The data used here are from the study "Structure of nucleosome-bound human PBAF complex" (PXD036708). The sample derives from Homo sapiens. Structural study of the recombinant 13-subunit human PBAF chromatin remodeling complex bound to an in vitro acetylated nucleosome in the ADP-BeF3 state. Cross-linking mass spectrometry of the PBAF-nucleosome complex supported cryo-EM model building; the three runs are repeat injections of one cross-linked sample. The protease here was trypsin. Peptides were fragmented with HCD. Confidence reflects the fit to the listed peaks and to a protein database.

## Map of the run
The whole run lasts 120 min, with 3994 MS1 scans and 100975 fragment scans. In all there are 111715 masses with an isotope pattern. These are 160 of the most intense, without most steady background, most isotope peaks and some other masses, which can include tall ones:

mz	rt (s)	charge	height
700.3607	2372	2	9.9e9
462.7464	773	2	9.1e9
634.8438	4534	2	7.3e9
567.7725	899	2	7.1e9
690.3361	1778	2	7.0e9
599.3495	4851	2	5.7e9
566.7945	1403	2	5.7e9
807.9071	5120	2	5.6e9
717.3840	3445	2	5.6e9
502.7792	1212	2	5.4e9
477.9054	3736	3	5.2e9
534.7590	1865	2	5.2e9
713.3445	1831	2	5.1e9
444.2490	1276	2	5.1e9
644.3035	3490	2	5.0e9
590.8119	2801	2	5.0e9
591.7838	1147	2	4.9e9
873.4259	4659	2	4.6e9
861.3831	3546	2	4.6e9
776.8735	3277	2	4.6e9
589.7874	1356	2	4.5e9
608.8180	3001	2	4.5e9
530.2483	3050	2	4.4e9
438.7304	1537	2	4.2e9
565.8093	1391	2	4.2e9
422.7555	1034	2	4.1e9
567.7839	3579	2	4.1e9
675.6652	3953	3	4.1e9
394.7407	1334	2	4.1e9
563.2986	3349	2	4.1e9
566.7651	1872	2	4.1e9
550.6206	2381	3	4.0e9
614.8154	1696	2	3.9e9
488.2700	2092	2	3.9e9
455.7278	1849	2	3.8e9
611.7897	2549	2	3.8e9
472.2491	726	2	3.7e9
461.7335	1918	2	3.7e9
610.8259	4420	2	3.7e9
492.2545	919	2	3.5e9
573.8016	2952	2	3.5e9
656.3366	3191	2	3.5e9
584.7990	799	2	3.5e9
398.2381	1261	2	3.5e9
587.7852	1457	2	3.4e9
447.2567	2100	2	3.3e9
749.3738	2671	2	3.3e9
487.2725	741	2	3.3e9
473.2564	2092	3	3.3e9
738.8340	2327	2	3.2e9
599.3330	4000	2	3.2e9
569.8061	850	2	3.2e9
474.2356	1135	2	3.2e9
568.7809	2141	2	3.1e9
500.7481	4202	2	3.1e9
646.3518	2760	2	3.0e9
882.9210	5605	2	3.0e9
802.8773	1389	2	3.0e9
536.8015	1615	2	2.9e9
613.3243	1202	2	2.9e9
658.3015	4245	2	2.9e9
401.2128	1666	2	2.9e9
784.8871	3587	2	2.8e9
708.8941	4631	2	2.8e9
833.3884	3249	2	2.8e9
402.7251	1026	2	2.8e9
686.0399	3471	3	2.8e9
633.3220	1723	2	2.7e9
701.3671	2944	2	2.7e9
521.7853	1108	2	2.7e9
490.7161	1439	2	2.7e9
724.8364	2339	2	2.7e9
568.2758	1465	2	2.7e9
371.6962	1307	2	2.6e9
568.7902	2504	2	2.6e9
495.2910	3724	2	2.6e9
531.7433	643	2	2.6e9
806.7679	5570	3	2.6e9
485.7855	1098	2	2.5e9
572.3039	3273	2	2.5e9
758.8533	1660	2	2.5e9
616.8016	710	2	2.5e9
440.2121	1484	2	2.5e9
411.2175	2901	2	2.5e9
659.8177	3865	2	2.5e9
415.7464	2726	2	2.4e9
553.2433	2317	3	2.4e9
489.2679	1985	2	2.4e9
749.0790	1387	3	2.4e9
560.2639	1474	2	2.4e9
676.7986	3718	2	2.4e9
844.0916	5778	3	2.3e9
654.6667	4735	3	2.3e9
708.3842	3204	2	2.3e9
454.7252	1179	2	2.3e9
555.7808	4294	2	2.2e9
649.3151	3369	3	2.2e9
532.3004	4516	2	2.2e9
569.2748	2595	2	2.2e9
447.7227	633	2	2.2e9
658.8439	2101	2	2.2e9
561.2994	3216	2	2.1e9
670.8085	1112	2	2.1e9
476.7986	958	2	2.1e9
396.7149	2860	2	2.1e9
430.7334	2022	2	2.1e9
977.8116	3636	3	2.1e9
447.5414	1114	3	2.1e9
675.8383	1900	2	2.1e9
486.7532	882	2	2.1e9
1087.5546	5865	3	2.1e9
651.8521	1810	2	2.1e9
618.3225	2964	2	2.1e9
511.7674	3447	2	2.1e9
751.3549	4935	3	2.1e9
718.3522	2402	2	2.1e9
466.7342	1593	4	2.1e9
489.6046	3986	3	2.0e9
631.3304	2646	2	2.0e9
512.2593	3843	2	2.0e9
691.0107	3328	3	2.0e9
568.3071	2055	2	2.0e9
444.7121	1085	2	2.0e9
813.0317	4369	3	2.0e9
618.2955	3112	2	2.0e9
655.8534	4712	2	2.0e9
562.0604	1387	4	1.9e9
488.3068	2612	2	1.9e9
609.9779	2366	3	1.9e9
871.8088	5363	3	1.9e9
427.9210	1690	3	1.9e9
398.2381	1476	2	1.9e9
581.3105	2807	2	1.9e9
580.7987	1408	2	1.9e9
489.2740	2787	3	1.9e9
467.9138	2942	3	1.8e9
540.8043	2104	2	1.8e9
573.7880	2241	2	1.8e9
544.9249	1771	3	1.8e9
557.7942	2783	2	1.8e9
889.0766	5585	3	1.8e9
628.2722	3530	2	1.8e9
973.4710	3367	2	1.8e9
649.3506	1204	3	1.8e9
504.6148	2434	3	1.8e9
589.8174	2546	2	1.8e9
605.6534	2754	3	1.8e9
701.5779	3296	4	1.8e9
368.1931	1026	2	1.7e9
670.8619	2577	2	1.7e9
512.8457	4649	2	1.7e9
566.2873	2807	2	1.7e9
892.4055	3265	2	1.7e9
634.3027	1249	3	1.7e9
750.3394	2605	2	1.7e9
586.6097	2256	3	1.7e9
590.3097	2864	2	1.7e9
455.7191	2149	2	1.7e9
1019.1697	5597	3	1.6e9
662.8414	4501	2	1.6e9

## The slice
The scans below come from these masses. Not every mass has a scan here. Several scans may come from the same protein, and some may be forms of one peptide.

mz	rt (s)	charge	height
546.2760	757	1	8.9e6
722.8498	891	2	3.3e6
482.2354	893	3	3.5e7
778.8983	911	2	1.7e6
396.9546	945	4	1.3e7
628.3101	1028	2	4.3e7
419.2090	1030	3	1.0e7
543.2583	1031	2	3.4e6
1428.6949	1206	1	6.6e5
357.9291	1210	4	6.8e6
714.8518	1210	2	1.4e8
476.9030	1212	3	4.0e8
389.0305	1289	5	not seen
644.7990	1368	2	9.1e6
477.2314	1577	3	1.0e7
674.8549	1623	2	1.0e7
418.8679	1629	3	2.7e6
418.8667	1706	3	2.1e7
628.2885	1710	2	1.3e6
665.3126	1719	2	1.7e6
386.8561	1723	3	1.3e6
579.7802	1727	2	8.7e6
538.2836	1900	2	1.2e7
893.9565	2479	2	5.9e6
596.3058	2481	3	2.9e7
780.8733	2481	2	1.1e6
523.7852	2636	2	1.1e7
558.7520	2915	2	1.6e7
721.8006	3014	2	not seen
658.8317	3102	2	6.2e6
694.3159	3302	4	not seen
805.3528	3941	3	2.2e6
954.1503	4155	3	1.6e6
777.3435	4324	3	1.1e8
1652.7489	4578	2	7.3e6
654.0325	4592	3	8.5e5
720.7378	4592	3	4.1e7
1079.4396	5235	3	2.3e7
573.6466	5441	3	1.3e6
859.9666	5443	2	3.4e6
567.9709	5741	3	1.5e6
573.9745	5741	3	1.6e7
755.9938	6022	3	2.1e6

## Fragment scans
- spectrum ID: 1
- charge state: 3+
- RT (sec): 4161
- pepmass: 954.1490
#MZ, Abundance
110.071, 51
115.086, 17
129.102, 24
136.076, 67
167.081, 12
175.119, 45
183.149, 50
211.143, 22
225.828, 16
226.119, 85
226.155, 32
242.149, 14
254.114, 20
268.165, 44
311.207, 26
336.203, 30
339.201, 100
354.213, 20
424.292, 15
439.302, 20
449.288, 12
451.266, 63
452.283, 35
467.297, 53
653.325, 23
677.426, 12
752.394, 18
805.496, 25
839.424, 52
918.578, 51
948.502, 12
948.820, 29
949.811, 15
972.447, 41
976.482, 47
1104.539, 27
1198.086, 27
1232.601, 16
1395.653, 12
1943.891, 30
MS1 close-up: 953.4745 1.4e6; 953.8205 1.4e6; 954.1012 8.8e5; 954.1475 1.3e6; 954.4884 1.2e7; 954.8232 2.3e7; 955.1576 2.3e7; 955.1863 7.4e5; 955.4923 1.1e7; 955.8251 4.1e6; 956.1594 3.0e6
Fragment assignments: 175.119 y1 | 311.207 b3-H2O | 110.071 Imm-H
Peptide matches: {"KLSTQDRPAAIHRSSC[+57.0215]FSLVQSSQR as its M+1 isotope": 0.35, "none of these": 0.65}

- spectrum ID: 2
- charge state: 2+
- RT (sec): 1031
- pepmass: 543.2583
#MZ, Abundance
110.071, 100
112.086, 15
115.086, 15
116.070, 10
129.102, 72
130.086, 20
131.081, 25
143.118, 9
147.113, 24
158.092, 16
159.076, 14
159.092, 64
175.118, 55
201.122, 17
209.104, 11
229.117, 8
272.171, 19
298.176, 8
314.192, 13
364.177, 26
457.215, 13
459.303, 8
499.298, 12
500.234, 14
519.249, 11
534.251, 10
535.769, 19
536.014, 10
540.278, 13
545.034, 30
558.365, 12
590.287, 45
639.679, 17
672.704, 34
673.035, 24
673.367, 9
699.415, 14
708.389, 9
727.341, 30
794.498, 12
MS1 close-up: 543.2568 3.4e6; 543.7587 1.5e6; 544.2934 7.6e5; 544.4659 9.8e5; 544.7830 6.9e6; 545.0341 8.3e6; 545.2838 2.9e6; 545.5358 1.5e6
Fragment assignments: 175.118 y1 | 519.249 y4 | 590.287 y5 | 727.341 y6 | 364.177 y6 2+ | 457.215 y7 2+ | 158.092 y1-NH3 | 534.251 parent-H2O 2+ | 209.104 HA internal | 110.071 Imm-H | 112.086 Imm-R-NH3 | 159.092 Imm-W
Peptide matches: {"ATWHANTER": 0.99}
Protein: SWI/SNF-related matrix-associated actin-dependent regulator of chromatin subfamily A member 2 (SMARCA2, P51531)

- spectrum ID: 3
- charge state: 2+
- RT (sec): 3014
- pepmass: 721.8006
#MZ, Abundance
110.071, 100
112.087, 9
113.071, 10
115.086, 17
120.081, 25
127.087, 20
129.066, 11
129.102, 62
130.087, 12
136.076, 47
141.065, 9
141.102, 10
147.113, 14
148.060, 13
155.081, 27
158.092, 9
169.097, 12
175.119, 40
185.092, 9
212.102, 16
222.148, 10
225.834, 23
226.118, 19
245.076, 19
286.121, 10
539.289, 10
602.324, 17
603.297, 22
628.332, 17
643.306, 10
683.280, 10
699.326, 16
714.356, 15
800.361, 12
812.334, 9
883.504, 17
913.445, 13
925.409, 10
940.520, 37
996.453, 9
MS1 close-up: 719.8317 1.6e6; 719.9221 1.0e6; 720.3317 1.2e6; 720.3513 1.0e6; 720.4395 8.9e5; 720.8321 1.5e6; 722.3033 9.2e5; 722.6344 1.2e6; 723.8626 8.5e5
Fragment assignments: 148.060 y1 | 683.280 y5 | 812.334 y6 | 925.409 y7 | 996.453 y8 | 245.076 b2 | 136.076 Imm-Y
Peptide matches: {"EDMAALEKDYEE": 0.85, "none of these": 0.15}
Protein: Tubulin alpha-1B chain (TUBA1B, P68363) (or a close relative)

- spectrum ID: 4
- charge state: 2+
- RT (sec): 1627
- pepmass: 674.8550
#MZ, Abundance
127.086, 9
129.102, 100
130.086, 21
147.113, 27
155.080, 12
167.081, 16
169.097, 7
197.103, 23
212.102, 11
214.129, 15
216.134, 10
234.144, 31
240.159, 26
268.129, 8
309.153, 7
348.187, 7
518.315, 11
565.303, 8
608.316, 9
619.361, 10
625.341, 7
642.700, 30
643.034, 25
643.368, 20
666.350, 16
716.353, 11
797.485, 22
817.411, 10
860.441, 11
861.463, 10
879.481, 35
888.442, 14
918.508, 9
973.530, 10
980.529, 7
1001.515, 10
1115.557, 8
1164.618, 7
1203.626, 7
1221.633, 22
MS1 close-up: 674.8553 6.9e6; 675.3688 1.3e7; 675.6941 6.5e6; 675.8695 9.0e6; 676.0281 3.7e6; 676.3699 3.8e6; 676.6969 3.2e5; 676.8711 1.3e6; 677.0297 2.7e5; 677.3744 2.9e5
Fragment assignments: 147.113 y1 | 234.144 y2 | 348.187 y3 | 716.353 b6 | 817.411 b7 | 888.442 b8 | 1001.515 b9 | 1115.557 b10 | 129.102 y1-H2O | 130.086 y1-NH3 | 216.134 y2-H2O | 860.441 a8 | 973.530 a9 | 666.350 parent-NH3 2+
Peptide matches: {"RDTTLETALNSK": 0.99}
Protein: SWI/SNF-related matrix-associated actin-dependent regulator of chromatin subfamily A member 2 (SMARCA2, P51531)

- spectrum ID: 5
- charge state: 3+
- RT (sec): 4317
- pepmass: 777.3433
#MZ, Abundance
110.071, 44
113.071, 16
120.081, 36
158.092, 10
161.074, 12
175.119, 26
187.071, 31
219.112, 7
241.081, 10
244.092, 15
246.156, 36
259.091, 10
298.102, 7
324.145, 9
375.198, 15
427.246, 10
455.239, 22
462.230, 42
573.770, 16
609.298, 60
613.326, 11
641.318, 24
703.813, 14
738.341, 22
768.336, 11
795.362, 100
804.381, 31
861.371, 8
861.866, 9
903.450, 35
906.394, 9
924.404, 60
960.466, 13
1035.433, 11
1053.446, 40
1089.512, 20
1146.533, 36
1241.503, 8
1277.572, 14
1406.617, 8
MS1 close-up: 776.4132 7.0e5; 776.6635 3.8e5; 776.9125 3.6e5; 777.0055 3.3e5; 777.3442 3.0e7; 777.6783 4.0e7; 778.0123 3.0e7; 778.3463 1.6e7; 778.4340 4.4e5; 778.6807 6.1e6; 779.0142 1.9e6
Fragment assignments: 175.119 y1 | 246.156 y2 | 375.198 y3 | 462.230 y4 | 609.298 y5 | 738.341 y6 | 795.362 y7 | 924.404 y8 | 1053.446 y9 | 1241.503 y11 | 219.112 b2 | 455.239 b4 | 641.318 b5 | 804.381 b6 | 903.450 b7 | 960.466 b8 | 1089.512 b9 | 1146.533 b10 | 573.770 b10 2+ | 1277.572 b11 | 1406.617 b12 | 703.813 b12 2+ | 768.336 b13 2+ | 861.371 b15 2+ | 158.092 y1-NH3 | 906.394 y8-H2O | 1035.433 y9-H2O | 427.246 a4 | 613.326 a5 | 187.071 GE internal | 241.081 EE-H2O internal | 244.092 GEG internal | 259.091 EE internal | 324.145 HW internal | 110.071 Imm-H | 120.081 Imm-F | 861.866 b15 2+ iso1
Peptide matches: {"AFVHWYVGEGMEEGEFSEAR": 0.99}
Protein: Tubulin alpha-1B chain (TUBA1B, P68363) (or a close relative)

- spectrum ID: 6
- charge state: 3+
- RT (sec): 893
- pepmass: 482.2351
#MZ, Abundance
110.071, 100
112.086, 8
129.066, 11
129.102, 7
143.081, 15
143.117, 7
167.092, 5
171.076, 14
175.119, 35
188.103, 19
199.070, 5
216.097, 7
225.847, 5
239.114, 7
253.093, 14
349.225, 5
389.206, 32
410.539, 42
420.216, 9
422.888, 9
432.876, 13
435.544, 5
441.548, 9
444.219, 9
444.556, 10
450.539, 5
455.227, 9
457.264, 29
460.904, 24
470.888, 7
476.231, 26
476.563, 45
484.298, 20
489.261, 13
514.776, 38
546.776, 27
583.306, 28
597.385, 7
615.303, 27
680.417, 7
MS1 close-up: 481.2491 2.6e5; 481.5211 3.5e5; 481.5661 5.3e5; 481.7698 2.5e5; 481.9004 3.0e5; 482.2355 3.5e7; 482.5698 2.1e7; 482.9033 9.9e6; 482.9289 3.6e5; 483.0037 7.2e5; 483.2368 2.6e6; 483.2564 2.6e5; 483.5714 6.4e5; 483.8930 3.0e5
Fragment assignments: 175.119 y1 | 489.261 y8 2+ | 546.776 y9 2+ | 615.303 y10 2+ | 410.539 y10 3+ | 444.219 y11 3+ | 216.097 b2 | 484.298 y4-NH3 | 597.385 y5-NH3 | 457.264 y8-CH4SO 2+ | 514.776 y9-CH4SO 2+ | 583.306 y10-CH4SO 2+ | 199.070 b2-NH3 | 188.103 a2 | 460.904 parent-CH4SO 3+ | 476.231 parent-H2O 3+ | 476.563 parent-NH3 3+ | 239.114 TH internal | 253.093 HD internal | 110.071 Imm-H | 112.086 Imm-R-NH3 | 444.556 y11 3+ iso1
Peptide matches: {"NTHDSEM[+15.9949]LGLRR": 0.90}
Protein: Isoform 7 of Protein polybromo-1 (PBRM1, Q86U86-7)

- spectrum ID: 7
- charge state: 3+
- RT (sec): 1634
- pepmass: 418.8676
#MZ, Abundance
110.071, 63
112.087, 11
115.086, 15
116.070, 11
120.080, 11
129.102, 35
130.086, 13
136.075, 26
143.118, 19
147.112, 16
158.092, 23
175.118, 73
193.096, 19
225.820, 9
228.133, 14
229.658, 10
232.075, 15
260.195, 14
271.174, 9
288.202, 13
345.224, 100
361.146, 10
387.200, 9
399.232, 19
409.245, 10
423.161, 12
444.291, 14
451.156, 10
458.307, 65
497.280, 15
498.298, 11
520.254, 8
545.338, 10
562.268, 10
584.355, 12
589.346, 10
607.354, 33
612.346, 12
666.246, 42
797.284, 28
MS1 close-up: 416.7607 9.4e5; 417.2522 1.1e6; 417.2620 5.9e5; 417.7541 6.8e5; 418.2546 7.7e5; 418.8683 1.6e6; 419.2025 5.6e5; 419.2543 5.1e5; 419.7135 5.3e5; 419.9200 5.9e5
Fragment assignments: 175.118 y1 | 288.202 y2 | 345.224 y3 | 458.307 y4 | 229.658 y4 2+ | 589.346 y5 | 520.254 y9 2+ | 666.246 b6 | 797.284 b7 | 158.092 y1-NH3 | 271.174 y2-NH3 | 562.268 y10-NH3 2+ | 451.156 b4-NH3 | 423.161 THDS[-18.0106] internal | 110.071 Imm-H | 112.087 Imm-R-NH3
Peptide matches: {"NTHDS[-18.0106]EMLGLR": 0.45, "NTHDSE[-18.0106]MLGLR": 0.30, "NTHD[-18.0106]SEMLGLR": 0.15, "none of these": 0.10}
The fragments leave the site open.
Protein: Isoform 7 of Protein polybromo-1 (PBRM1, Q86U86-7)

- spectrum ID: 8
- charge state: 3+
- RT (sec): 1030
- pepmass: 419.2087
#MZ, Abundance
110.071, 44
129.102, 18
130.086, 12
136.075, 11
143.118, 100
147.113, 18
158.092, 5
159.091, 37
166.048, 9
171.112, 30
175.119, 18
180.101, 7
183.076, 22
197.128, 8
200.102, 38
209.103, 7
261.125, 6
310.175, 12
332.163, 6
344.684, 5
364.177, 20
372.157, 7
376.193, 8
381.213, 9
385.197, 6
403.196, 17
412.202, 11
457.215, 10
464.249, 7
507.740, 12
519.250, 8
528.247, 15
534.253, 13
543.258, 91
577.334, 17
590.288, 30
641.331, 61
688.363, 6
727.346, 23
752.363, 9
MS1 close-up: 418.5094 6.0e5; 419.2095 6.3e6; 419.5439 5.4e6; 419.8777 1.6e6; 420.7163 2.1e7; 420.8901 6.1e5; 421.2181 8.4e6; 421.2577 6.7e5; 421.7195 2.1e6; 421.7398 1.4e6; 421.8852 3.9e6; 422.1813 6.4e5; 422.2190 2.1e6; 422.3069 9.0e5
Relative to scan 2, this peptide measures about 170.10 Da heavier. Recurring here: that scan's y1, y4, y5, y6, y6 2+ and y7 2+.
Fragment assignments: 175.119 y1 | 519.250 y4 | 590.288 y5 | 727.346 y6 | 364.177 y6 2+ | 457.215 y7 2+ | 507.740 y8 2+ | 543.258 y9 2+ | 171.112 b2 | 158.092 y1-NH3 | 534.253 y9-H2O 2+ | 143.118 a2 | 209.103 HA internal | 110.071 Imm-H | 159.091 Imm-W
Peptide matches: {"AVATWHANTER": 0.99}
Protein: SWI/SNF-related matrix-associated actin-dependent regulator of chromatin subfamily A member 2 (SMARCA2, P51531)

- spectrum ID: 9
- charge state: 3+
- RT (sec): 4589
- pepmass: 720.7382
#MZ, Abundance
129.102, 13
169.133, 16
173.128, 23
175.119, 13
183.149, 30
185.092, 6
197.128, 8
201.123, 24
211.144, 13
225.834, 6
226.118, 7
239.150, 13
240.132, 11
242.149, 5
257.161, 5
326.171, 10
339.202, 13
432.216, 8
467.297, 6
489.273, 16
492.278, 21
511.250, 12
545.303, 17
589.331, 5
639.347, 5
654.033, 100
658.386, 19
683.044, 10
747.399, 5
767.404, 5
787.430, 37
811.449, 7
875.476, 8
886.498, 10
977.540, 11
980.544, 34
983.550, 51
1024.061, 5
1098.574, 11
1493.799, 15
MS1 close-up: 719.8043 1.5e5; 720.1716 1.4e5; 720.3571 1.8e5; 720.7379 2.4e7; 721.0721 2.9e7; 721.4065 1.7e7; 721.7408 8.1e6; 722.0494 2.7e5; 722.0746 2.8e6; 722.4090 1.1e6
Fragment assignments: 175.119 y1 | 432.216 y3 | 545.303 y4 | 658.386 y5 | 787.430 y6 | 886.498 y7 | 983.550 y8 | 492.278 y8 2+ | 1098.574 y9 | 1493.799 y13 | 747.399 y13 2+ | 811.449 y14 2+ | 875.476 y15 2+ | 980.544 y17 2+ | 654.033 y17 3+ | 1024.061 y18 2+ | 683.044 y18 3+ | 201.123 b2 | 589.331 b11 2+ | 173.128 a2 | 169.133 PV-CO internal | 183.149 PI-CO internal | 185.092 SP internal | 197.128 PV internal | 211.144 PI internal | 226.118 PQ internal | 242.149 IQ internal | 257.161 QK internal | 326.171 LDP internal | 339.202 PIQ internal | 467.297 PIQK internal | 511.250 PQGLD internal
Peptide matches: {"ISPIQKPQGLDPVEILQER": 0.99}
Protein: SWI/SNF-related matrix-associated actin-dependent regulator of chromatin subfamily A member 2 (SMARCA2, P51531)

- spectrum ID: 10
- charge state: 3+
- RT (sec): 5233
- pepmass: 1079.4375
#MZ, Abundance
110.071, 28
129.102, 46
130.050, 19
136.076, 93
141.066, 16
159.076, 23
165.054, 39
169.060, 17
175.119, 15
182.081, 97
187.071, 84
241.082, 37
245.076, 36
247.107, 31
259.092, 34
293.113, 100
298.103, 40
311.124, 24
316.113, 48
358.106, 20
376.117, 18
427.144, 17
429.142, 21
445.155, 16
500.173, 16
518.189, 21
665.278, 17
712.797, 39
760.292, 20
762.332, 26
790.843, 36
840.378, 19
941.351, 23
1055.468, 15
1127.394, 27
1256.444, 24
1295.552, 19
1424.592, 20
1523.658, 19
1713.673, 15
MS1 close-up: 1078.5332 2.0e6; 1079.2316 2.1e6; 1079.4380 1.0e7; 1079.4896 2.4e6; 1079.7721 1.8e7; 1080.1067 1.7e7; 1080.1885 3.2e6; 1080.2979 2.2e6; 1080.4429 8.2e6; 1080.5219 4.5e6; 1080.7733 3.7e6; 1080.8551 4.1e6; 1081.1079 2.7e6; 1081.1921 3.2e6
Fragment assignments: 182.081 y1 | 311.124 y2 | 1127.394 y10 | 1256.444 y11 | 1713.673 y16 | 245.076 b2 | 376.117 b3 | 518.189 b5 | 1295.552 b11 | 1424.592 b12 | 712.797 b12 2+ | 1523.658 b13 | 762.332 b13 2+ | 790.843 b14 2+ | 840.378 b15 2+ | 1055.468 b19 2+ | 293.113 y2-H2O | 358.106 b3-H2O | 429.142 b4-H2O | 159.076 EG-CO internal | 169.060 EG-H2O internal | 187.071 EG internal | 241.082 EE-H2O internal | 259.092 EE internal | 298.103 EGE-H2O internal | 316.113 EGE internal | 445.155 EGEE internal | 136.076 Imm-Y
Peptide matches: {"EDMAALEKDYEEVGVDSVEGEGEEEGEEY": 0.90}
Protein: Tubulin alpha-1B chain (TUBA1B, P68363) (or a close relative)

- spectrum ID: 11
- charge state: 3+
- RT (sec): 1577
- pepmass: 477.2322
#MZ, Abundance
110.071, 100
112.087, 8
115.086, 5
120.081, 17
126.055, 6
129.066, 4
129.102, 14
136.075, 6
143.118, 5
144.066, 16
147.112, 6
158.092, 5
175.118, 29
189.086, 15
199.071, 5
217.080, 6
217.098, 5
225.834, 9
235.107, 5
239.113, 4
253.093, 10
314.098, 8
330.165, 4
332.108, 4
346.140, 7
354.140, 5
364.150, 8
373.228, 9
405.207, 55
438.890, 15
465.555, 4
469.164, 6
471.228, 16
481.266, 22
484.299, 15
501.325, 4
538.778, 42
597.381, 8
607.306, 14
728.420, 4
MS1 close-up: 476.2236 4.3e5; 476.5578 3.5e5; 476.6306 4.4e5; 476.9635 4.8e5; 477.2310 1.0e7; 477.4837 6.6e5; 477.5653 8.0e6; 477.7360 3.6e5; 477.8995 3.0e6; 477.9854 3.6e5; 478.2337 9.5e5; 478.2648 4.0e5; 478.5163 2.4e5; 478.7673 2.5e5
Fragment assignments: 175.118 y1 | 501.325 y4 | 373.228 y6 2+ | 481.266 y8 2+ | 538.778 y9 2+ | 607.306 y10 2+ | 405.207 y10 3+ | 438.890 y11 3+ | 217.080 b2 | 354.140 b3 | 469.164 b4 | 158.092 y1-NH3 | 484.299 y4-NH3 | 597.381 y5-NH3 | 728.420 y6-NH3 | 199.071 b2-H2O | 189.086 a2 | 471.228 parent-H2O 3+ | 239.113 TH internal | 253.093 HD internal | 314.098 DSE-H2O internal | 332.108 DSE internal | 110.071 Imm-H | 112.087 Imm-R-NH3
Peptide matches: {"N[+0.9840]THDSEMLGLRR": 0.95}
Protein: Isoform 7 of Protein polybromo-1 (PBRM1, Q86U86-7)

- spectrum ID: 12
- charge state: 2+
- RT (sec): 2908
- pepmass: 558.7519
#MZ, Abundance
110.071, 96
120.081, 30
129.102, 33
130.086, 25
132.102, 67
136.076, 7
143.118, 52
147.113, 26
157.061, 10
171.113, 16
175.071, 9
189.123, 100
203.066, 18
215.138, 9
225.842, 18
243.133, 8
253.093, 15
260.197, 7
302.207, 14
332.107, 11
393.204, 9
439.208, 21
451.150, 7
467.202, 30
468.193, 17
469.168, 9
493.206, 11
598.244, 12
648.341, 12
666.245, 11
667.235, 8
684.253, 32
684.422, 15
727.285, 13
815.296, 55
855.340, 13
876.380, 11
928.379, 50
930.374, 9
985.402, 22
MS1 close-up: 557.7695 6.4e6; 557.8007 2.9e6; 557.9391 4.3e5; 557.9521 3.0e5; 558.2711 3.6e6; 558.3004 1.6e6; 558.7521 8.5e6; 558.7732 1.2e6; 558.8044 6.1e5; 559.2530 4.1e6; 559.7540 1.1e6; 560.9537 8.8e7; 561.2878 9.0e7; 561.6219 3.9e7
Fragment assignments: 132.102 y1 | 189.123 y2 | 302.207 y3 | 684.253 b6 | 815.296 b7 | 928.379 b8 | 985.402 b9 | 493.206 b9 2+ | 171.113 y2-H2O | 666.245 b6-H2O | 667.235 b6-NH3 | 175.071 DS-CO internal | 203.066 DS internal | 253.093 HD internal | 332.107 DSE internal | 469.168 HDSE internal | 110.071 Imm-H
Peptide matches: {"NTHDSEMLGL": 0.99}
Protein: Isoform 7 of Protein polybromo-1 (PBRM1, Q86U86-7)

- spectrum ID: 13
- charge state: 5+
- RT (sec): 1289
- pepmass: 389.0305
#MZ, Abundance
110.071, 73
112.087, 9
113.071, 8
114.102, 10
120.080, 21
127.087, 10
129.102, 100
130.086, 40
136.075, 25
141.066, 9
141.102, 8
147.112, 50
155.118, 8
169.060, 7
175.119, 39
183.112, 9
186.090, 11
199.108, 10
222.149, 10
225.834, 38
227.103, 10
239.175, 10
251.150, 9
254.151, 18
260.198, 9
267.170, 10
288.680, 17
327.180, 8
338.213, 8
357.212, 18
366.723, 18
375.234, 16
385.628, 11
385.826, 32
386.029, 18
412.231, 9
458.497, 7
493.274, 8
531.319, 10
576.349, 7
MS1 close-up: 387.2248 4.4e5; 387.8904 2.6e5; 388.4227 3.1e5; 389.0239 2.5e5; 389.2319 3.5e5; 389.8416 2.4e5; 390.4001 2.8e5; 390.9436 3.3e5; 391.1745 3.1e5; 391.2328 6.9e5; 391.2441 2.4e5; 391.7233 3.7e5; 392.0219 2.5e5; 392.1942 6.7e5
Fragment assignments: nothing assigned
Peptide matches: no reliable match

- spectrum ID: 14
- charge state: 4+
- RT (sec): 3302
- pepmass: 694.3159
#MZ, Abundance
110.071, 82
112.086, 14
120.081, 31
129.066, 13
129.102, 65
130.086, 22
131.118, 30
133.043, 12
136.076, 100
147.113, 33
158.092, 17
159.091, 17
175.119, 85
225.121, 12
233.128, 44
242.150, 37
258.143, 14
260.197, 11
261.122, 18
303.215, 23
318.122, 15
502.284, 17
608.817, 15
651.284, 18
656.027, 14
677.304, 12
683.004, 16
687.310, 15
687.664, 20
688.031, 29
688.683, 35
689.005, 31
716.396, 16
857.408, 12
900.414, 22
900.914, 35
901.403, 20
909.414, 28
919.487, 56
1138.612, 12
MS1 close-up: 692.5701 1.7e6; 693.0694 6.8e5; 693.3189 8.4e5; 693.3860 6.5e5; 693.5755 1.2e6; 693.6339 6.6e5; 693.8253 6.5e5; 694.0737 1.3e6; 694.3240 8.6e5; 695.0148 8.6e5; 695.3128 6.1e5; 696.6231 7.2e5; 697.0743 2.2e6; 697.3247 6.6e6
Fragment assignments: nothing assigned
Peptide matches: no confident match

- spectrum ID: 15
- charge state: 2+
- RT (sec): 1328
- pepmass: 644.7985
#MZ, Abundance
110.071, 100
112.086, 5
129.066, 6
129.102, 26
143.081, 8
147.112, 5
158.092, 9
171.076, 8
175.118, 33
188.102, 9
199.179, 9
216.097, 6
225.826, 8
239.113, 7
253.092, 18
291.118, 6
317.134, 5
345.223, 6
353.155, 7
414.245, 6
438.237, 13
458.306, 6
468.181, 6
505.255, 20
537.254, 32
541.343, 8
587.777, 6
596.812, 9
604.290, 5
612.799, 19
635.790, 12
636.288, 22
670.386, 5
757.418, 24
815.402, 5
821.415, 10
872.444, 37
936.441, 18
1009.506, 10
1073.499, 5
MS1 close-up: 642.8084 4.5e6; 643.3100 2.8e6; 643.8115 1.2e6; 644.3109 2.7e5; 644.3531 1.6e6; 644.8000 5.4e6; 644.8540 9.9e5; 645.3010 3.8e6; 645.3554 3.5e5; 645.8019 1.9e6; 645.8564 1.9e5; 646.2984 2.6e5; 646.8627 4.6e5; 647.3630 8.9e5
Relative to scan 6, this peptide measures about 156.10 Da lighter. Recurring here: scan 6's b2 and y1. Moved by the same mass, divided by the ion's charge: that scan's y10 2+ to 537.254 (y9 2+ here).
Fragment assignments: 175.118 y1 | 345.223 y3 | 458.306 y4 | 821.415 y7 | 936.441 y8 | 1073.499 y9 | 537.254 y9 2+ | 587.777 y10 2+ | 216.097 b2 | 353.155 b3 | 468.181 b4 | 158.092 y1-NH3 | 541.343 y5-CH4SO | 670.386 y6-CH4SO | 757.418 y7-CH4SO | 872.444 y8-CH4SO | 1009.506 y9-CH4SO | 505.255 y9-CH4SO 2+ | 188.102 a2 | 612.799 parent-CH4SO 2+ | 635.790 parent-H2O 2+ | 636.288 parent-NH3 2+ | 239.113 TH internal | 253.092 HD internal | 110.071 Imm-H | 112.086 Imm-R-NH3
Peptide matches: {"NTHDSEM[+15.9949]LGLR": 0.99}
Protein: Isoform 7 of Protein polybromo-1 (PBRM1, Q86U86-7)

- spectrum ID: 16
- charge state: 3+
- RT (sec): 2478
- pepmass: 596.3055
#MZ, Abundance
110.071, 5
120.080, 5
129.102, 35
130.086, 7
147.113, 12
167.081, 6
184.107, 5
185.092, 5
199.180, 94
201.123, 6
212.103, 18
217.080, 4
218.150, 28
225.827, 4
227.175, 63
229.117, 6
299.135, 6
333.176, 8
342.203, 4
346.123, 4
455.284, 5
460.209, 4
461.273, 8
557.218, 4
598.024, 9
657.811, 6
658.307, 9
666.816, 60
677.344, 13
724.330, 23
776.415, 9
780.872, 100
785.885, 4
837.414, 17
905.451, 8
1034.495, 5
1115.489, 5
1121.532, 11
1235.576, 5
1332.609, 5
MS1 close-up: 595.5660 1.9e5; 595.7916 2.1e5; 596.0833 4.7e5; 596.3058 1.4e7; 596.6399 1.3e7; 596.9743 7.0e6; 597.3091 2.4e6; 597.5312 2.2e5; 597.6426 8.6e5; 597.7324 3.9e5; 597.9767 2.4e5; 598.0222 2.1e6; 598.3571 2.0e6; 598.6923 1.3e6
Fragment assignments: 147.113 y1 | 218.150 y2 | 333.176 y3 | 461.273 y4 | 677.344 y6 | 776.415 y7 | 905.451 y8 | 1034.495 y9 | 1121.532 y10 | 1235.576 y11 | 1332.609 y12 | 666.816 y12 2+ | 724.330 y13 2+ | 780.872 y14 2+ | 837.414 y15 2+ | 227.175 b2 | 455.284 b4 | 129.102 y1-H2O | 130.086 y1-NH3 | 201.123 y2-NH3 | 657.811 y12-H2O 2+ | 658.307 y12-NH3 2+ | 199.180 a2 | 184.107 PN-CO internal | 212.103 PN internal | 217.080 SE internal | 229.117 LD internal | 299.135 PNS internal | 342.203 LLD internal | 346.123 SEE internal | 557.218 PNSEE internal
Peptide matches: {"ILLDPNSEEVSEKDAK": 0.99}
Protein: SWI/SNF-related matrix-associated actin-dependent regulator of chromatin subfamily A member 2 (SMARCA2, P51531)

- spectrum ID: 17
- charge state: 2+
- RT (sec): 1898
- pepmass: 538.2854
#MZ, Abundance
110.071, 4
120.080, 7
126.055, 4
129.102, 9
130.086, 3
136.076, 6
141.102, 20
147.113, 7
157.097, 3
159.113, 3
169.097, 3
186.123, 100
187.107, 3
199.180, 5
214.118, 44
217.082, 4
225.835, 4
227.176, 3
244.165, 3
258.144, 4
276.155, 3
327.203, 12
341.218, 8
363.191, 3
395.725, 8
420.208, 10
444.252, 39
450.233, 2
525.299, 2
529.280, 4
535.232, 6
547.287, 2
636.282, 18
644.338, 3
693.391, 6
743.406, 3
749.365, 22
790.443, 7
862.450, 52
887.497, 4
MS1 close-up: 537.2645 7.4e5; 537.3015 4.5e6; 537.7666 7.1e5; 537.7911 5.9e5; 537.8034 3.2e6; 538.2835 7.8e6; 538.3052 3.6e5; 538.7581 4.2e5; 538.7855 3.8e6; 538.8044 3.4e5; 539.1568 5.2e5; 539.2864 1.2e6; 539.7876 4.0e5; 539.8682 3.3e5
Fragment assignments: 147.113 y1 | 276.155 y2 | 420.208 y4 | 535.232 y5 | 636.282 y6 | 749.365 y7 | 862.450 y8 | 214.118 b2 | 327.203 b3 | 129.102 y1-H2O | 130.086 y1-NH3 | 258.144 y2-H2O | 186.123 a2 | 529.280 parent-H2O 2+ | 199.180 IL-CO internal | 217.082 TD internal | 227.176 IL internal
Peptide matches: {"[+43.0058]-GILLTDGSEK": 0.80, "none of these": 0.20}
Protein: SWI/SNF-related matrix-associated actin-dependent regulator of chromatin subfamily A member 2 (SMARCA2, P51531), if the peptide is right

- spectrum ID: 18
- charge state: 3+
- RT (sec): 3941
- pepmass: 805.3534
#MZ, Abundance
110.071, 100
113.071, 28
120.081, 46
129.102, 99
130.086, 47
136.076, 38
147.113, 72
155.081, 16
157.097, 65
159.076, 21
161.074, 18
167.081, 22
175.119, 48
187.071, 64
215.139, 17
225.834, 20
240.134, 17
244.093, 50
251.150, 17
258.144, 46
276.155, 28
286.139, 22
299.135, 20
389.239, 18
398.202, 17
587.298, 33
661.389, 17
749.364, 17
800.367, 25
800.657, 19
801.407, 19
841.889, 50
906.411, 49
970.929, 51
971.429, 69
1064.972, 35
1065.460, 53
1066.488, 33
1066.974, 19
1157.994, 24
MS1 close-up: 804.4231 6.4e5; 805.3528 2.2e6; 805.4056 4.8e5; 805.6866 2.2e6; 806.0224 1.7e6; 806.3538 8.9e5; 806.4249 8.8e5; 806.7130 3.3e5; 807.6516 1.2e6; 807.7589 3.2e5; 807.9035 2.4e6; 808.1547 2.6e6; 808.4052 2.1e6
Fragment assignments: 147.113 y1 | 276.155 y2 | 389.239 y3 | 841.889 y15 2+ | 970.929 y17 2+ | 1157.994 y21 2+ | 157.097 b2 | 286.139 b3 | 130.086 y1-NH3 | 129.102 a2 | 258.144 a3 | 159.076 GE-CO internal | 187.071 GE internal | 244.093 GEG internal | 120.081 Imm-F | 971.429 y17 2+ iso1
Peptide matches: {"VGEGMEEGEFSEAREDMAALEK": 0.90}
Protein: Tubulin alpha-1B chain (TUBA1B, P68363) (or a close relative)

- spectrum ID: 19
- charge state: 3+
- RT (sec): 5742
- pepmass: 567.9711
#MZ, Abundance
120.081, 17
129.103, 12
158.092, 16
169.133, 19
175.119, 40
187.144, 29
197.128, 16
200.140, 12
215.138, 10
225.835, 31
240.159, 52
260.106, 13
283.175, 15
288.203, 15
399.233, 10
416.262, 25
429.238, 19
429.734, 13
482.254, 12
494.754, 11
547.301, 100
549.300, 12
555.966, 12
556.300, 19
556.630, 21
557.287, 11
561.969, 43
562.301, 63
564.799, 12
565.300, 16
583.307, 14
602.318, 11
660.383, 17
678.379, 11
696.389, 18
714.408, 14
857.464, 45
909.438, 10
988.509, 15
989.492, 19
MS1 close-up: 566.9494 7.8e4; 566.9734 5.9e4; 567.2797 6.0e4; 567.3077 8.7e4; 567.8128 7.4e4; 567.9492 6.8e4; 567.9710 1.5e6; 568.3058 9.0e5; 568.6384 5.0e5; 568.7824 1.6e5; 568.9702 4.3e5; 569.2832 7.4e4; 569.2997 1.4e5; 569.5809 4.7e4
Fragment assignments: 175.119 y1 | 288.203 y2 | 416.262 y3 | 547.301 y4 | 660.383 y5 | 429.734 y7 2+ | 989.492 y8 | 602.318 y10 2+ | 158.092 y1-NH3 | 399.233 y3-NH3 | 561.969 parent-H2O 3+ | 562.301 parent-NH3 3+ | 187.144 TL-CO internal | 197.128 TL-H2O internal | 200.140 AK internal | 215.138 TL internal | 260.106 MQ internal
Peptide matches: {"GKGGAKTLMN[-17.0265]TIMQLR": 0.35, "none of these": 0.65}
Protein: SWI/SNF-related matrix-associated actin-dependent regulator of chromatin subfamily A member 2 (SMARCA2, P51531), if the peptide is right

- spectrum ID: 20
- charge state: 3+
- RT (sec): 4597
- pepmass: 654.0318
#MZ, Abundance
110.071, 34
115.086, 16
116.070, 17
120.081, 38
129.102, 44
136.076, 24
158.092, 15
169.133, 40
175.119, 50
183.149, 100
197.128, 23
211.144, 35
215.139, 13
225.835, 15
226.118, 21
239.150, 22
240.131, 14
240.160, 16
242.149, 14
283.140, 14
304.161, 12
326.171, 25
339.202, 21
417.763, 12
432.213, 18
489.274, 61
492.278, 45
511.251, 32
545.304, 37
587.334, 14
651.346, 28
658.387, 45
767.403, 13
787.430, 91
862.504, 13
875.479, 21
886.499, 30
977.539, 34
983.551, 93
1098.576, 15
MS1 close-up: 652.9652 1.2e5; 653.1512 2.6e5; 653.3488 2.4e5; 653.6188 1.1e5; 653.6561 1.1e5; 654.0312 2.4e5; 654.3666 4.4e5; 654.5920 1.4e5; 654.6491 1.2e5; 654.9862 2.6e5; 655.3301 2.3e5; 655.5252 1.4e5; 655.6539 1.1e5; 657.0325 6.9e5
Against scan 9, the neutral mass is about 200.12 Da lighter. The two peak together, so the shorter may have broken off the longer in the ion source. Recurring here: scan 9's y4, y5, y6, y7, y8, y8 2+, y9 and y15 2+. Shifted by that mass, divided by the ion's charge: that scan's b11 2+ to 489.274 (b9 2+ here).
Fragment assignments: 175.119 y1 | 304.161 y2 | 545.304 y4 | 658.387 y5 | 787.430 y6 | 886.499 y7 | 983.551 y8 | 492.278 y8 2+ | 1098.576 y9 | 875.479 y15 2+ | 211.144 b2 | 339.202 b3 | 977.539 b9 | 489.274 b9 2+ | 587.334 b11 2+ | 158.092 y1-NH3 | 183.149 a2 | 169.133 PV-CO internal | 197.128 PV internal | 226.118 PQ internal | 242.149 IQ internal | 283.140 PQG internal | 326.171 LDP internal | 511.251 PQGLD internal
Peptide matches: {"PIQKPQGLDPVEILQER": 0.99}
Protein: SWI/SNF-related matrix-associated actin-dependent regulator of chromatin subfamily A member 2 (SMARCA2, P51531)

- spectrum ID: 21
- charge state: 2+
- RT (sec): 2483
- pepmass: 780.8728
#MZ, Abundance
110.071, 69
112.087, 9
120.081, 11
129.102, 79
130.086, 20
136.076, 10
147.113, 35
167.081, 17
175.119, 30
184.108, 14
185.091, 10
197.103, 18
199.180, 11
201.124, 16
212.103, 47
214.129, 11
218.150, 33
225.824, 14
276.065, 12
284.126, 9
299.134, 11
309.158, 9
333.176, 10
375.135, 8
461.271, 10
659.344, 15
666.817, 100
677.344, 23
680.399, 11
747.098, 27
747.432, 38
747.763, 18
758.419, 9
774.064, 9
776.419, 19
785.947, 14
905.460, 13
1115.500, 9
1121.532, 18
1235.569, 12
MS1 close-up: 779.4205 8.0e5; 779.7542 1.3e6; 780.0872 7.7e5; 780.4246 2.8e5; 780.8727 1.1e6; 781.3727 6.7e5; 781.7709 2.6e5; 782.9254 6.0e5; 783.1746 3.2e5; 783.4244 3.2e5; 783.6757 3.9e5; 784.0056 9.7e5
Relative to scan 16, this peptide measures about 226.16 Da lighter. The two peak together, so the shorter may have broken off the longer in the ion source. Shared peaks include that scan's y3, y4, y6, y7, y8, y10, y11 and y12 2+.
Fragment assignments: 147.113 y1 | 218.150 y2 | 333.176 y3 | 461.271 y4 | 677.344 y6 | 776.419 y7 | 905.460 y8 | 1121.532 y10 | 1235.569 y11 | 666.817 y12 2+ | 129.102 y1-H2O | 130.086 y1-NH3 | 201.124 a2 | 299.134 PNS internal
Peptide matches: {"LDPNSEEVSEKDAK": 0.99}
Protein: SWI/SNF-related matrix-associated actin-dependent regulator of chromatin subfamily A member 2 (SMARCA2, P51531)

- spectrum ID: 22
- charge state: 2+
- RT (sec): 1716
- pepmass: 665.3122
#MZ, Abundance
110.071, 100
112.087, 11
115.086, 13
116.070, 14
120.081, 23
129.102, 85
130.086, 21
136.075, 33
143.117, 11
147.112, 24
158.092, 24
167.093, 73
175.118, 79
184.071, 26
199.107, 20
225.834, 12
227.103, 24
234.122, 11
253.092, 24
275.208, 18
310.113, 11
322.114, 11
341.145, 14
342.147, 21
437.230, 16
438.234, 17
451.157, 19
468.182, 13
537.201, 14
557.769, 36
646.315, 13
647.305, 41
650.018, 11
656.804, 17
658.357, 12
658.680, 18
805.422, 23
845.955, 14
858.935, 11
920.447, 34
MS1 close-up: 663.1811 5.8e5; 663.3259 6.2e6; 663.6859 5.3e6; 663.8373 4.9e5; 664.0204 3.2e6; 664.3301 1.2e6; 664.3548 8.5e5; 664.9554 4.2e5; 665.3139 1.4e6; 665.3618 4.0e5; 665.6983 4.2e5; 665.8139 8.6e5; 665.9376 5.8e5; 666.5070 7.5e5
Fragment assignments: 175.118 y1 | 805.422 y7 | 920.447 y8 | 557.769 y9 2+ | 158.092 y1-NH3 | 656.804 parent-NH3 2+ | 110.071 Imm-H | 112.087 Imm-R-NH3
Peptide matches: {"NTH[+57.0215]DSEMLGLR": 0.40, "none of these": 0.60}
Protein: Isoform 7 of Protein polybromo-1 (PBRM1, Q86U86-7), if the peptide is right

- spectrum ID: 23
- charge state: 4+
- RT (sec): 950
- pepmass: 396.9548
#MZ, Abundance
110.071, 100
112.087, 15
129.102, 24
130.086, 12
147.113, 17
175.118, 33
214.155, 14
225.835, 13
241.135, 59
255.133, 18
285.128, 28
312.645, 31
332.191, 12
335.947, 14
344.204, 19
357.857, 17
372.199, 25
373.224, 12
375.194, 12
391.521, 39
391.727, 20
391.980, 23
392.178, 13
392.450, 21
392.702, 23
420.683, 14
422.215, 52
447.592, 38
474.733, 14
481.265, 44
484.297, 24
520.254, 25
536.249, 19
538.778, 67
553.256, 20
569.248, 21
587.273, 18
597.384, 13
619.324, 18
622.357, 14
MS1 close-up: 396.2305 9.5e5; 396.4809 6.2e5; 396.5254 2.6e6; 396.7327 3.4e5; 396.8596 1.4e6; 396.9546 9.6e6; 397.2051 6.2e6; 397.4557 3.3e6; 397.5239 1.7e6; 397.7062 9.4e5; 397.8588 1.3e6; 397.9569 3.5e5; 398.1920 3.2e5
Against scan 11, this peptide measures about 155.12 Da heavier. Shared peaks include scan 11's y1, y6 2+, y8 2+ and y9 2+. Shifted by that mass: scan 11's b2 to 372.199 (b3 here).
Fragment assignments: 175.118 y1 | 373.224 y6 2+ | 481.265 y8 2+ | 538.778 y9 2+ | 372.199 b3 | 255.133 b4 2+ | 312.645 b5 2+ | 420.683 b7 2+ | 484.297 y4-NH3 | 597.384 y5-NH3 | 344.204 a3 | 392.450 parent-H2O 4+ | 392.702 parent-NH3 4+ | 110.071 Imm-H | 112.087 Imm-R-NH3
Peptide matches: {"RNTHDSEMLGLRR": 0.90}
Protein: Isoform 7 of Protein polybromo-1 (PBRM1, Q86U86-7)

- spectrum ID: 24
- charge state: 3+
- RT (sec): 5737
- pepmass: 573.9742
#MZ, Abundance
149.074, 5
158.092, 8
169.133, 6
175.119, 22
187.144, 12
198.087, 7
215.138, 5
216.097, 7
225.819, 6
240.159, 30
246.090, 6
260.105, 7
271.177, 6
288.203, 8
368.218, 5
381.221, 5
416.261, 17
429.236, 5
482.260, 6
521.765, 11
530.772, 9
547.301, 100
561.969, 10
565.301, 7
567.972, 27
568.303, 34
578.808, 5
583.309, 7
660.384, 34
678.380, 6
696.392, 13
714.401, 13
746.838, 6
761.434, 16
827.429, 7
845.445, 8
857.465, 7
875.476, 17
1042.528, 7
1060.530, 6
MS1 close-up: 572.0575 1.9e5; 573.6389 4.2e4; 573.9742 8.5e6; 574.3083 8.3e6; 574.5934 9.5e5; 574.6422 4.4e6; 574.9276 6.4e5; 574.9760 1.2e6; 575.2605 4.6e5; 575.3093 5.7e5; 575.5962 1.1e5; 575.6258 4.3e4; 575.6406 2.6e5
Fragment assignments: nothing assigned
Peptide matches: no reliable match

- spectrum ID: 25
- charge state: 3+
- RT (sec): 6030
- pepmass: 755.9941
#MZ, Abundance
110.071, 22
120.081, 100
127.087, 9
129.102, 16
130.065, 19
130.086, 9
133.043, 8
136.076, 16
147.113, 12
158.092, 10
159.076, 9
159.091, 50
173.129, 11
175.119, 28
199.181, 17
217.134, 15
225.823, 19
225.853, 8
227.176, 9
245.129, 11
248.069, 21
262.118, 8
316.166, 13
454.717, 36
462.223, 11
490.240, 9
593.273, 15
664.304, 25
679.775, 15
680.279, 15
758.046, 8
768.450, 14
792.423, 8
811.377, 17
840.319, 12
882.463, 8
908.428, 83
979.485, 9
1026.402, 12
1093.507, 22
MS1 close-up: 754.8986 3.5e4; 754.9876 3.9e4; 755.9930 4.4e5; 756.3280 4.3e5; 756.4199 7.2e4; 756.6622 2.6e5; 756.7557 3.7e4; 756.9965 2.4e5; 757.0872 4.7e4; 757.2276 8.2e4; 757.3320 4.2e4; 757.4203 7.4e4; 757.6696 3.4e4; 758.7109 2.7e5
Fragment assignments: 175.119 y1 | 462.223 y4 | 593.273 y5 | 664.304 y6 | 811.377 y7 | 908.428 y8 | 454.717 y8 2+ | 490.240 y9 2+ | 1093.507 y10 | 248.069 b2 | 840.319 b7 | 1026.402 b8 | 158.092 y1-NH3 | 159.076 TG internal | 217.134 PF-CO internal | 245.129 PF internal | 262.118 FN internal | 316.166 APF internal | 120.081 Imm-F | 133.043 Imm-C(cam) | 159.091 Imm-W
Peptide matches: {"SC[+57.0215]STFEQWFNAPFAMTGER": 0.99}
Protein: SWI/SNF-related matrix-associated actin-dependent regulator of chromatin subfamily A member 2 (SMARCA2, P51531)

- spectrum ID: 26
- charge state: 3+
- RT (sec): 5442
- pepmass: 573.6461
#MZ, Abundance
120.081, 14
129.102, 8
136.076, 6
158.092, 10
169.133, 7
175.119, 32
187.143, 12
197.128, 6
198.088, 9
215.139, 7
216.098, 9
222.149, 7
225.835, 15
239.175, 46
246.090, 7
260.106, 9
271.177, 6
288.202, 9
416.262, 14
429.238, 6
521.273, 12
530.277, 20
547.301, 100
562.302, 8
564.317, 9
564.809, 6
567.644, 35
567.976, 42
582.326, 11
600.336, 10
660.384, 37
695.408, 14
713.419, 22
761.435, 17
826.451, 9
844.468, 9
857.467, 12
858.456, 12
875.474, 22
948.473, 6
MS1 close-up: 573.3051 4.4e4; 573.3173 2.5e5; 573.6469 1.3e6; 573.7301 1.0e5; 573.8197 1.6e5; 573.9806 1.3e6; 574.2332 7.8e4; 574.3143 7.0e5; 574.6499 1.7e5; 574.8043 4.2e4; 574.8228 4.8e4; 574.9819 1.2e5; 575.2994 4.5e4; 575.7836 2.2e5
Fragment assignments: 175.119 y1 | 288.202 y2 | 416.262 y3 | 547.301 y4 | 660.384 y5 | 761.435 y6 | 875.474 y7 | 600.336 b7 | 713.419 b8 | 844.468 b9 | 530.277 b11 2+ | 158.092 y1-NH3 | 271.177 y2-NH3 | 857.467 y7-H2O | 858.456 y7-NH3 | 429.238 y7-H2O 2+ | 582.326 b7-H2O | 826.451 b9-H2O | 521.273 b11-H2O 2+ | 567.644 parent-H2O 3+ | 567.976 parent-NH3 3+ | 187.143 TL-CO internal | 197.128 TL-H2O internal | 198.088 NT-H2O internal | 215.139 TL internal | 216.098 NT internal | 246.090 MN internal | 260.106 MQ internal
Peptide matches: {"GKGGAKTLMNTIMQLR": 0.90}
Protein: SWI/SNF-related matrix-associated actin-dependent regulator of chromatin subfamily A member 2 (SMARCA2, P51531)

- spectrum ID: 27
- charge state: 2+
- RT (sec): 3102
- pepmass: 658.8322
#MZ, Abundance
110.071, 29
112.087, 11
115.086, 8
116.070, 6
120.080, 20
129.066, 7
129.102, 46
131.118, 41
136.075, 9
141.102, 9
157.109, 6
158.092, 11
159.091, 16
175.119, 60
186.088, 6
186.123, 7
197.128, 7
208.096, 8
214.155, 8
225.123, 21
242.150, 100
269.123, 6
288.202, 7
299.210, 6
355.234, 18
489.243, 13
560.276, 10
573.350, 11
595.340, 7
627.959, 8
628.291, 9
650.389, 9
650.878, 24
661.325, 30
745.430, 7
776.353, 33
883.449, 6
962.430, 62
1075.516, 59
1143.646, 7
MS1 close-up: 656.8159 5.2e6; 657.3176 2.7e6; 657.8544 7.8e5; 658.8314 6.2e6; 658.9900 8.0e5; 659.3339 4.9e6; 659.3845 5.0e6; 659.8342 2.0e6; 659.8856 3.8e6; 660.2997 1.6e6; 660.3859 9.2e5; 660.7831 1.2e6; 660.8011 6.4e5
Fragment assignments: 175.119 y1 | 489.243 y4 | 560.276 y5 | 661.325 y6 | 776.353 y7 | 962.430 y8 | 1075.516 y9 | 242.150 b2 | 355.234 b3 | 157.109 y1-H2O | 158.092 y1-NH3 | 225.123 b2-NH3 | 214.155 a2 | 129.066 AG internal | 186.088 GQ internal | 112.087 Imm-R-NH3 | 159.091 Imm-W
Peptide matches: {"LQLWDTAGQER": 0.85, "none of these": 0.15}
Protein: Ras-related protein Rab-10 (RAB10, P61026) (or a close relative)

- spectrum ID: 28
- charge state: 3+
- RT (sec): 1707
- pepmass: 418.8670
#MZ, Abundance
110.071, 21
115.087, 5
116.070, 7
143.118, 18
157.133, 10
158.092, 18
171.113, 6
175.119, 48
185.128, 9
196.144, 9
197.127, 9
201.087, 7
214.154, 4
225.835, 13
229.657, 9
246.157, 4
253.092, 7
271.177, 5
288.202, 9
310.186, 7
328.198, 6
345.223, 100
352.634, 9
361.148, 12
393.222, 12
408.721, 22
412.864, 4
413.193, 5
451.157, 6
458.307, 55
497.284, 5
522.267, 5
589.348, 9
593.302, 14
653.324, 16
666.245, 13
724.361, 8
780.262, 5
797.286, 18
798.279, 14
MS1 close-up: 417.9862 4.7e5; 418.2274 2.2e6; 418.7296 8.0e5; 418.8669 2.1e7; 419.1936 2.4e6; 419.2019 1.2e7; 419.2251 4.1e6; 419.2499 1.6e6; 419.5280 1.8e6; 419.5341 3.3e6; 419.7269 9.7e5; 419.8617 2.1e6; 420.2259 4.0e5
Fragment assignments: 175.119 y1 | 288.202 y2 | 345.223 y3 | 458.307 y4 | 229.657 y4 2+ | 589.348 y5 | 666.245 b6 | 797.286 b7 | 158.092 y1-NH3 | 271.177 y2-NH3 | 328.198 y3-NH3 | 451.157 b4-NH3 | 780.262 b7-NH3 | 412.864 parent-H2O 3+ | 413.193 parent-NH3 3+ | 143.118 LG-CO internal | 171.113 LG internal | 253.092 HD internal | 110.071 Imm-H
Peptide matches: {"NTHDS[-18.0106]EMLGLR": 0.30, "NTHDSE[-18.0106]MLGLR": 0.20, "NT[-18.0106]HDSEMLGLR": 0.20, "NTHD[-18.0106]SEMLGLR": 0.15}
The fragments leave the site open.
Protein: Isoform 7 of Protein polybromo-1 (PBRM1, Q86U86-7)

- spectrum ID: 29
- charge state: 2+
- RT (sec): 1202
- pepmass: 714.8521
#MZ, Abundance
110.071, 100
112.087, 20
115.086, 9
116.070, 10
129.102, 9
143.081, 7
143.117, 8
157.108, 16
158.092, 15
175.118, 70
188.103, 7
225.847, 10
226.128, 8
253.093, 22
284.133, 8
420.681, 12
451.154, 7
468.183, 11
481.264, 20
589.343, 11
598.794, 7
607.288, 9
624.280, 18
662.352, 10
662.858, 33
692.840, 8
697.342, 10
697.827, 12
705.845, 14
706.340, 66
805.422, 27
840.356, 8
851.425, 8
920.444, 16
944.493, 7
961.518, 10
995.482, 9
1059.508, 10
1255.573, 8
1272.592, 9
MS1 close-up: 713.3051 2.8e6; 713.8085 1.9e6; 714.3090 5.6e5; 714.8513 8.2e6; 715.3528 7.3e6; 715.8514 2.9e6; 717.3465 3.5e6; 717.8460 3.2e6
Fragment assignments: 175.118 y1 | 589.343 y5 | 805.422 y7 | 920.444 y8 | 1272.592 y11 | 624.280 b5 | 840.356 b7 | 420.681 b7 2+ | 157.108 y1-H2O | 158.092 y1-NH3 | 1255.573 y11-NH3 | 705.845 parent-H2O 2+ | 706.340 parent-NH3 2+ | 253.093 HD internal | 468.183 NTHD internal | 110.071 Imm-H | 112.087 Imm-R-NH3
Peptide matches: {"RNTHDSEMLGLR": 0.90}
Protein: Isoform 7 of Protein polybromo-1 (PBRM1, Q86U86-7)

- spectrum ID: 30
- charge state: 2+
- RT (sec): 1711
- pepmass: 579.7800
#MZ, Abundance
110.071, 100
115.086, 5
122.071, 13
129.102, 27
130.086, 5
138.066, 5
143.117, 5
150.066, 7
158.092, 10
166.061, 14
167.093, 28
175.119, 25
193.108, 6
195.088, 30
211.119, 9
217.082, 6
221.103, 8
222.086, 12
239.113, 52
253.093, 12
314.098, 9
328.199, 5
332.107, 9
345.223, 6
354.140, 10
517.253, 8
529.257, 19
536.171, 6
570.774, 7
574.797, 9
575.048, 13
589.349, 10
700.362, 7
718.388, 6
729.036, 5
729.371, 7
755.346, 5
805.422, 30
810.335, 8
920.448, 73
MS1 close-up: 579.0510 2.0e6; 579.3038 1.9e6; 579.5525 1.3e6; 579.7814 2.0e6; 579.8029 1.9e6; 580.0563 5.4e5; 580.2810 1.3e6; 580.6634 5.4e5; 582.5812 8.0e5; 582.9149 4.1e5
Relative to scan 29, the neutral mass is about 270.14 Da lighter. Recurring here: that scan's y1, y5, y7 and y8. Moved by the same mass: that scan's b5 to 354.140 (b3 here).
Fragment assignments: 175.119 y1 | 345.223 y3 | 589.349 y5 | 718.388 y6 | 805.422 y7 | 920.448 y8 | 529.257 y9 2+ | 239.113 b2 | 354.140 b3 | 158.092 y1-NH3 | 328.199 y3-NH3 | 221.103 b2-H2O | 211.119 a2 | 570.774 parent-H2O 2+ | 217.082 SE internal | 253.093 HD internal | 314.098 DSE-H2O internal | 332.107 DSE internal | 110.071 Imm-H
Peptide matches: {"THDSEMLGLR": 0.99}
Protein: Isoform 7 of Protein polybromo-1 (PBRM1, Q86U86-7)

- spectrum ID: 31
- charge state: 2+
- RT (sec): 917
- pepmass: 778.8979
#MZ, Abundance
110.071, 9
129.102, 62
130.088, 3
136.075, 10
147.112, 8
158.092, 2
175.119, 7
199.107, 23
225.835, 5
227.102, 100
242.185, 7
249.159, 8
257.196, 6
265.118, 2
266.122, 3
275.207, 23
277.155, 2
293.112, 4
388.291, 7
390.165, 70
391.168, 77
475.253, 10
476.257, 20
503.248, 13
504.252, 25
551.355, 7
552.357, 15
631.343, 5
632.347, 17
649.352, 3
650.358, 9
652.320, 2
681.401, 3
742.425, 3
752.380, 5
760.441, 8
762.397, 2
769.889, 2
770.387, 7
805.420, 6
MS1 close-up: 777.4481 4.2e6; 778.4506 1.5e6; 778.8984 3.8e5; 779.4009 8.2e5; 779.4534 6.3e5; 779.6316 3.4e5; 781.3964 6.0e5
Against scan 29, the neutral mass is about 128.09 Da heavier. Recurring here: that scan's y1 and y7. Moved by the same mass: that scan's b5 to 752.380 (b6 here).
Fragment assignments: 175.119 y1 | 805.420 y7 | 752.380 b6 | 158.092 y1-NH3 | 769.889 parent-H2O 2+ | 770.387 parent-NH3 2+ | 110.071 Imm-H
Peptide matches: {"KRNTHDSEMLGLR": 0.60, "none of these": 0.40}
Protein: Isoform 7 of Protein polybromo-1 (PBRM1, Q86U86-7), if the peptide is right

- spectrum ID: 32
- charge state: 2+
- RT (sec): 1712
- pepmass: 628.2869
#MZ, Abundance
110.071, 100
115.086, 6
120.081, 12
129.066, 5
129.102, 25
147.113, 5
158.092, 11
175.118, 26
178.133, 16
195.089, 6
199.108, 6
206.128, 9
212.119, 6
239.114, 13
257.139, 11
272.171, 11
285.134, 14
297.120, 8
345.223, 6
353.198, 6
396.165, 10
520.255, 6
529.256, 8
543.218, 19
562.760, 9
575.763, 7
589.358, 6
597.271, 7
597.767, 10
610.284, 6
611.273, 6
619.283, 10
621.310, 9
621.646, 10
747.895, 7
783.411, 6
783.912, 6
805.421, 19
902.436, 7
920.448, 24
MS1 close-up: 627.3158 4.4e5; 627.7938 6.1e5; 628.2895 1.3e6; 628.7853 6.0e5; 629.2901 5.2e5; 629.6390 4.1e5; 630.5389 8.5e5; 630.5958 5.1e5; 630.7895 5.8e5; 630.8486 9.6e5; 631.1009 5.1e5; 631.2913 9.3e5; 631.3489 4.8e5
Against scan 30, this peptide measures about 97.01 Da heavier. Recurring here: scan 30's y1, y3, y7, y8 and y9 2+.
Fragment assignments: 175.118 y1 | 345.223 y3 | 805.421 y7 | 920.448 y8 | 529.256 y9 2+ | 158.092 y1-NH3 | 902.436 y8-H2O | 520.255 y9-H2O 2+ | 619.283 parent-H2O 2+ | 239.114 TH internal | 110.071 Imm-H
Peptide matches: {"N[-17.0265]THDSEMLGLR": 0.75, "none of these": 0.25}
Protein: Isoform 7 of Protein polybromo-1 (PBRM1, Q86U86-7), if the peptide is right

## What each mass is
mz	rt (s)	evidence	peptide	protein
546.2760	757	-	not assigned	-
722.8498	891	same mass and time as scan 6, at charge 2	NTHDSEM[+15.9949]LGLRR	PBRM1
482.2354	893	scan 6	NTHDSEM[+15.9949]LGLRR	PBRM1
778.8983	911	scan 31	KRNTHDSEMLGLR (uncertain)	PBRM1, if the peptide is right
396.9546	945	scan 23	RNTHDSEMLGLRR	PBRM1
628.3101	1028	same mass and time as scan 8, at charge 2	AVATWHANTER	SMARCA2
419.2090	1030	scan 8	AVATWHANTER	SMARCA2
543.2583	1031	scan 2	ATWHANTER	SMARCA2
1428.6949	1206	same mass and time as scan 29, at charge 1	RNTHDSEMLGLR	PBRM1
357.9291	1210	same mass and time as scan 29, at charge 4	RNTHDSEMLGLR	PBRM1
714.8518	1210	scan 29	RNTHDSEMLGLR	PBRM1
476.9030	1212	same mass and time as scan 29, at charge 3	RNTHDSEMLGLR	PBRM1
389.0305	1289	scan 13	not assigned	-
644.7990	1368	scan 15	NTHDSEM[+15.9949]LGLR	PBRM1
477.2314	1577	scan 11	N[+0.9840]THDSEMLGLRR	PBRM1
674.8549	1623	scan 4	RDTTLETALNSK	SMARCA2
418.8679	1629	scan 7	NTHDS[-18.0106]EMLGLR (site uncertain)	PBRM1
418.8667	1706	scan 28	NTHDS[-18.0106]EMLGLR (site uncertain)	PBRM1
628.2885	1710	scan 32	N[-17.0265]THDSEMLGLR (uncertain)	PBRM1, if the peptide is right
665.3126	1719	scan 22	NTH[+57.0215]DSEMLGLR (only a guess)	PBRM1, if the peptide is right
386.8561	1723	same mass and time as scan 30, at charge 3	THDSEMLGLR	PBRM1
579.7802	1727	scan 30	THDSEMLGLR	PBRM1
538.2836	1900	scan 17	[+43.0058]-GILLTDGSEK (uncertain)	SMARCA2, if the peptide is right
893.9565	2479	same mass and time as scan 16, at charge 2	ILLDPNSEEVSEKDAK	SMARCA2
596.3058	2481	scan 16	ILLDPNSEEVSEKDAK	SMARCA2
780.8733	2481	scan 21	LDPNSEEVSEKDAK	SMARCA2
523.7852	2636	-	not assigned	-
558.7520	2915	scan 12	NTHDSEMLGL	PBRM1
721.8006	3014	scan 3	EDMAALEKDYEE	TUBA1B (or a close relative)
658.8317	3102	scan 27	LQLWDTAGQER	RAB10 (or a close relative)
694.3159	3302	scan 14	not assigned	-
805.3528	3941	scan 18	VGEGMEEGEFSEAREDMAALEK	TUBA1B (or a close relative)
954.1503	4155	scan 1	KLSTQDRPAAIHRSSC[+57.0215]FSLVQSSQR as its M+1 isotope (only a guess)	-
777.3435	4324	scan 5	AFVHWYVGEGMEEGEFSEAR	TUBA1B (or a close relative)
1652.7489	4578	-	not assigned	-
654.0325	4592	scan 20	PIQKPQGLDPVEILQER	SMARCA2
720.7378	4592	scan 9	ISPIQKPQGLDPVEILQER	SMARCA2
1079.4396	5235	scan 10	EDMAALEKDYEEVGVDSVEGEGEEEGEEY	TUBA1B (or a close relative)
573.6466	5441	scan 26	GKGGAKTLMNTIMQLR	SMARCA2
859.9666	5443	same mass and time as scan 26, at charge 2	GKGGAKTLMNTIMQLR	SMARCA2
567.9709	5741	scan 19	GKGGAKTLMN[-17.0265]TIMQLR (only a guess)	SMARCA2, if the peptide is right
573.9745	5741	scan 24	not assigned	-
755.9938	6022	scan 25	SC[+57.0215]STFEQWFNAPFAMTGER	SMARCA2

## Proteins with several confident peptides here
- Scans 2, 4, 8, 9, 16, 20, 21, 25 and 26: 9 peptides of SWI/SNF-related matrix-associated actin-dependent regulator of chromatin subfamily A member 2 (SMARCA2, P51531). These scans cover residues 328-346, 402-413, 479-489, 660-675, 905-923 and 998-1013 of its 1590 residues. Scans 17 and 19 may belong here too.
- Scans 3, 5, 10 and 18: 4 peptides of Tubulin alpha-1B chain (TUBA1B, P68363). These scans cover residues 403-451 of its 451 residues. Each could also come from a close relative.
- Scans 6, 7, 11, 12, 15, 23, 28, 29 and 30: 6 peptides of Isoform 7 of Protein polybromo-1 (PBRM1, Q86U86-7). These scans cover residues 514-526 of its 1597 residues. Scans 22, 31 and 32 may belong here too.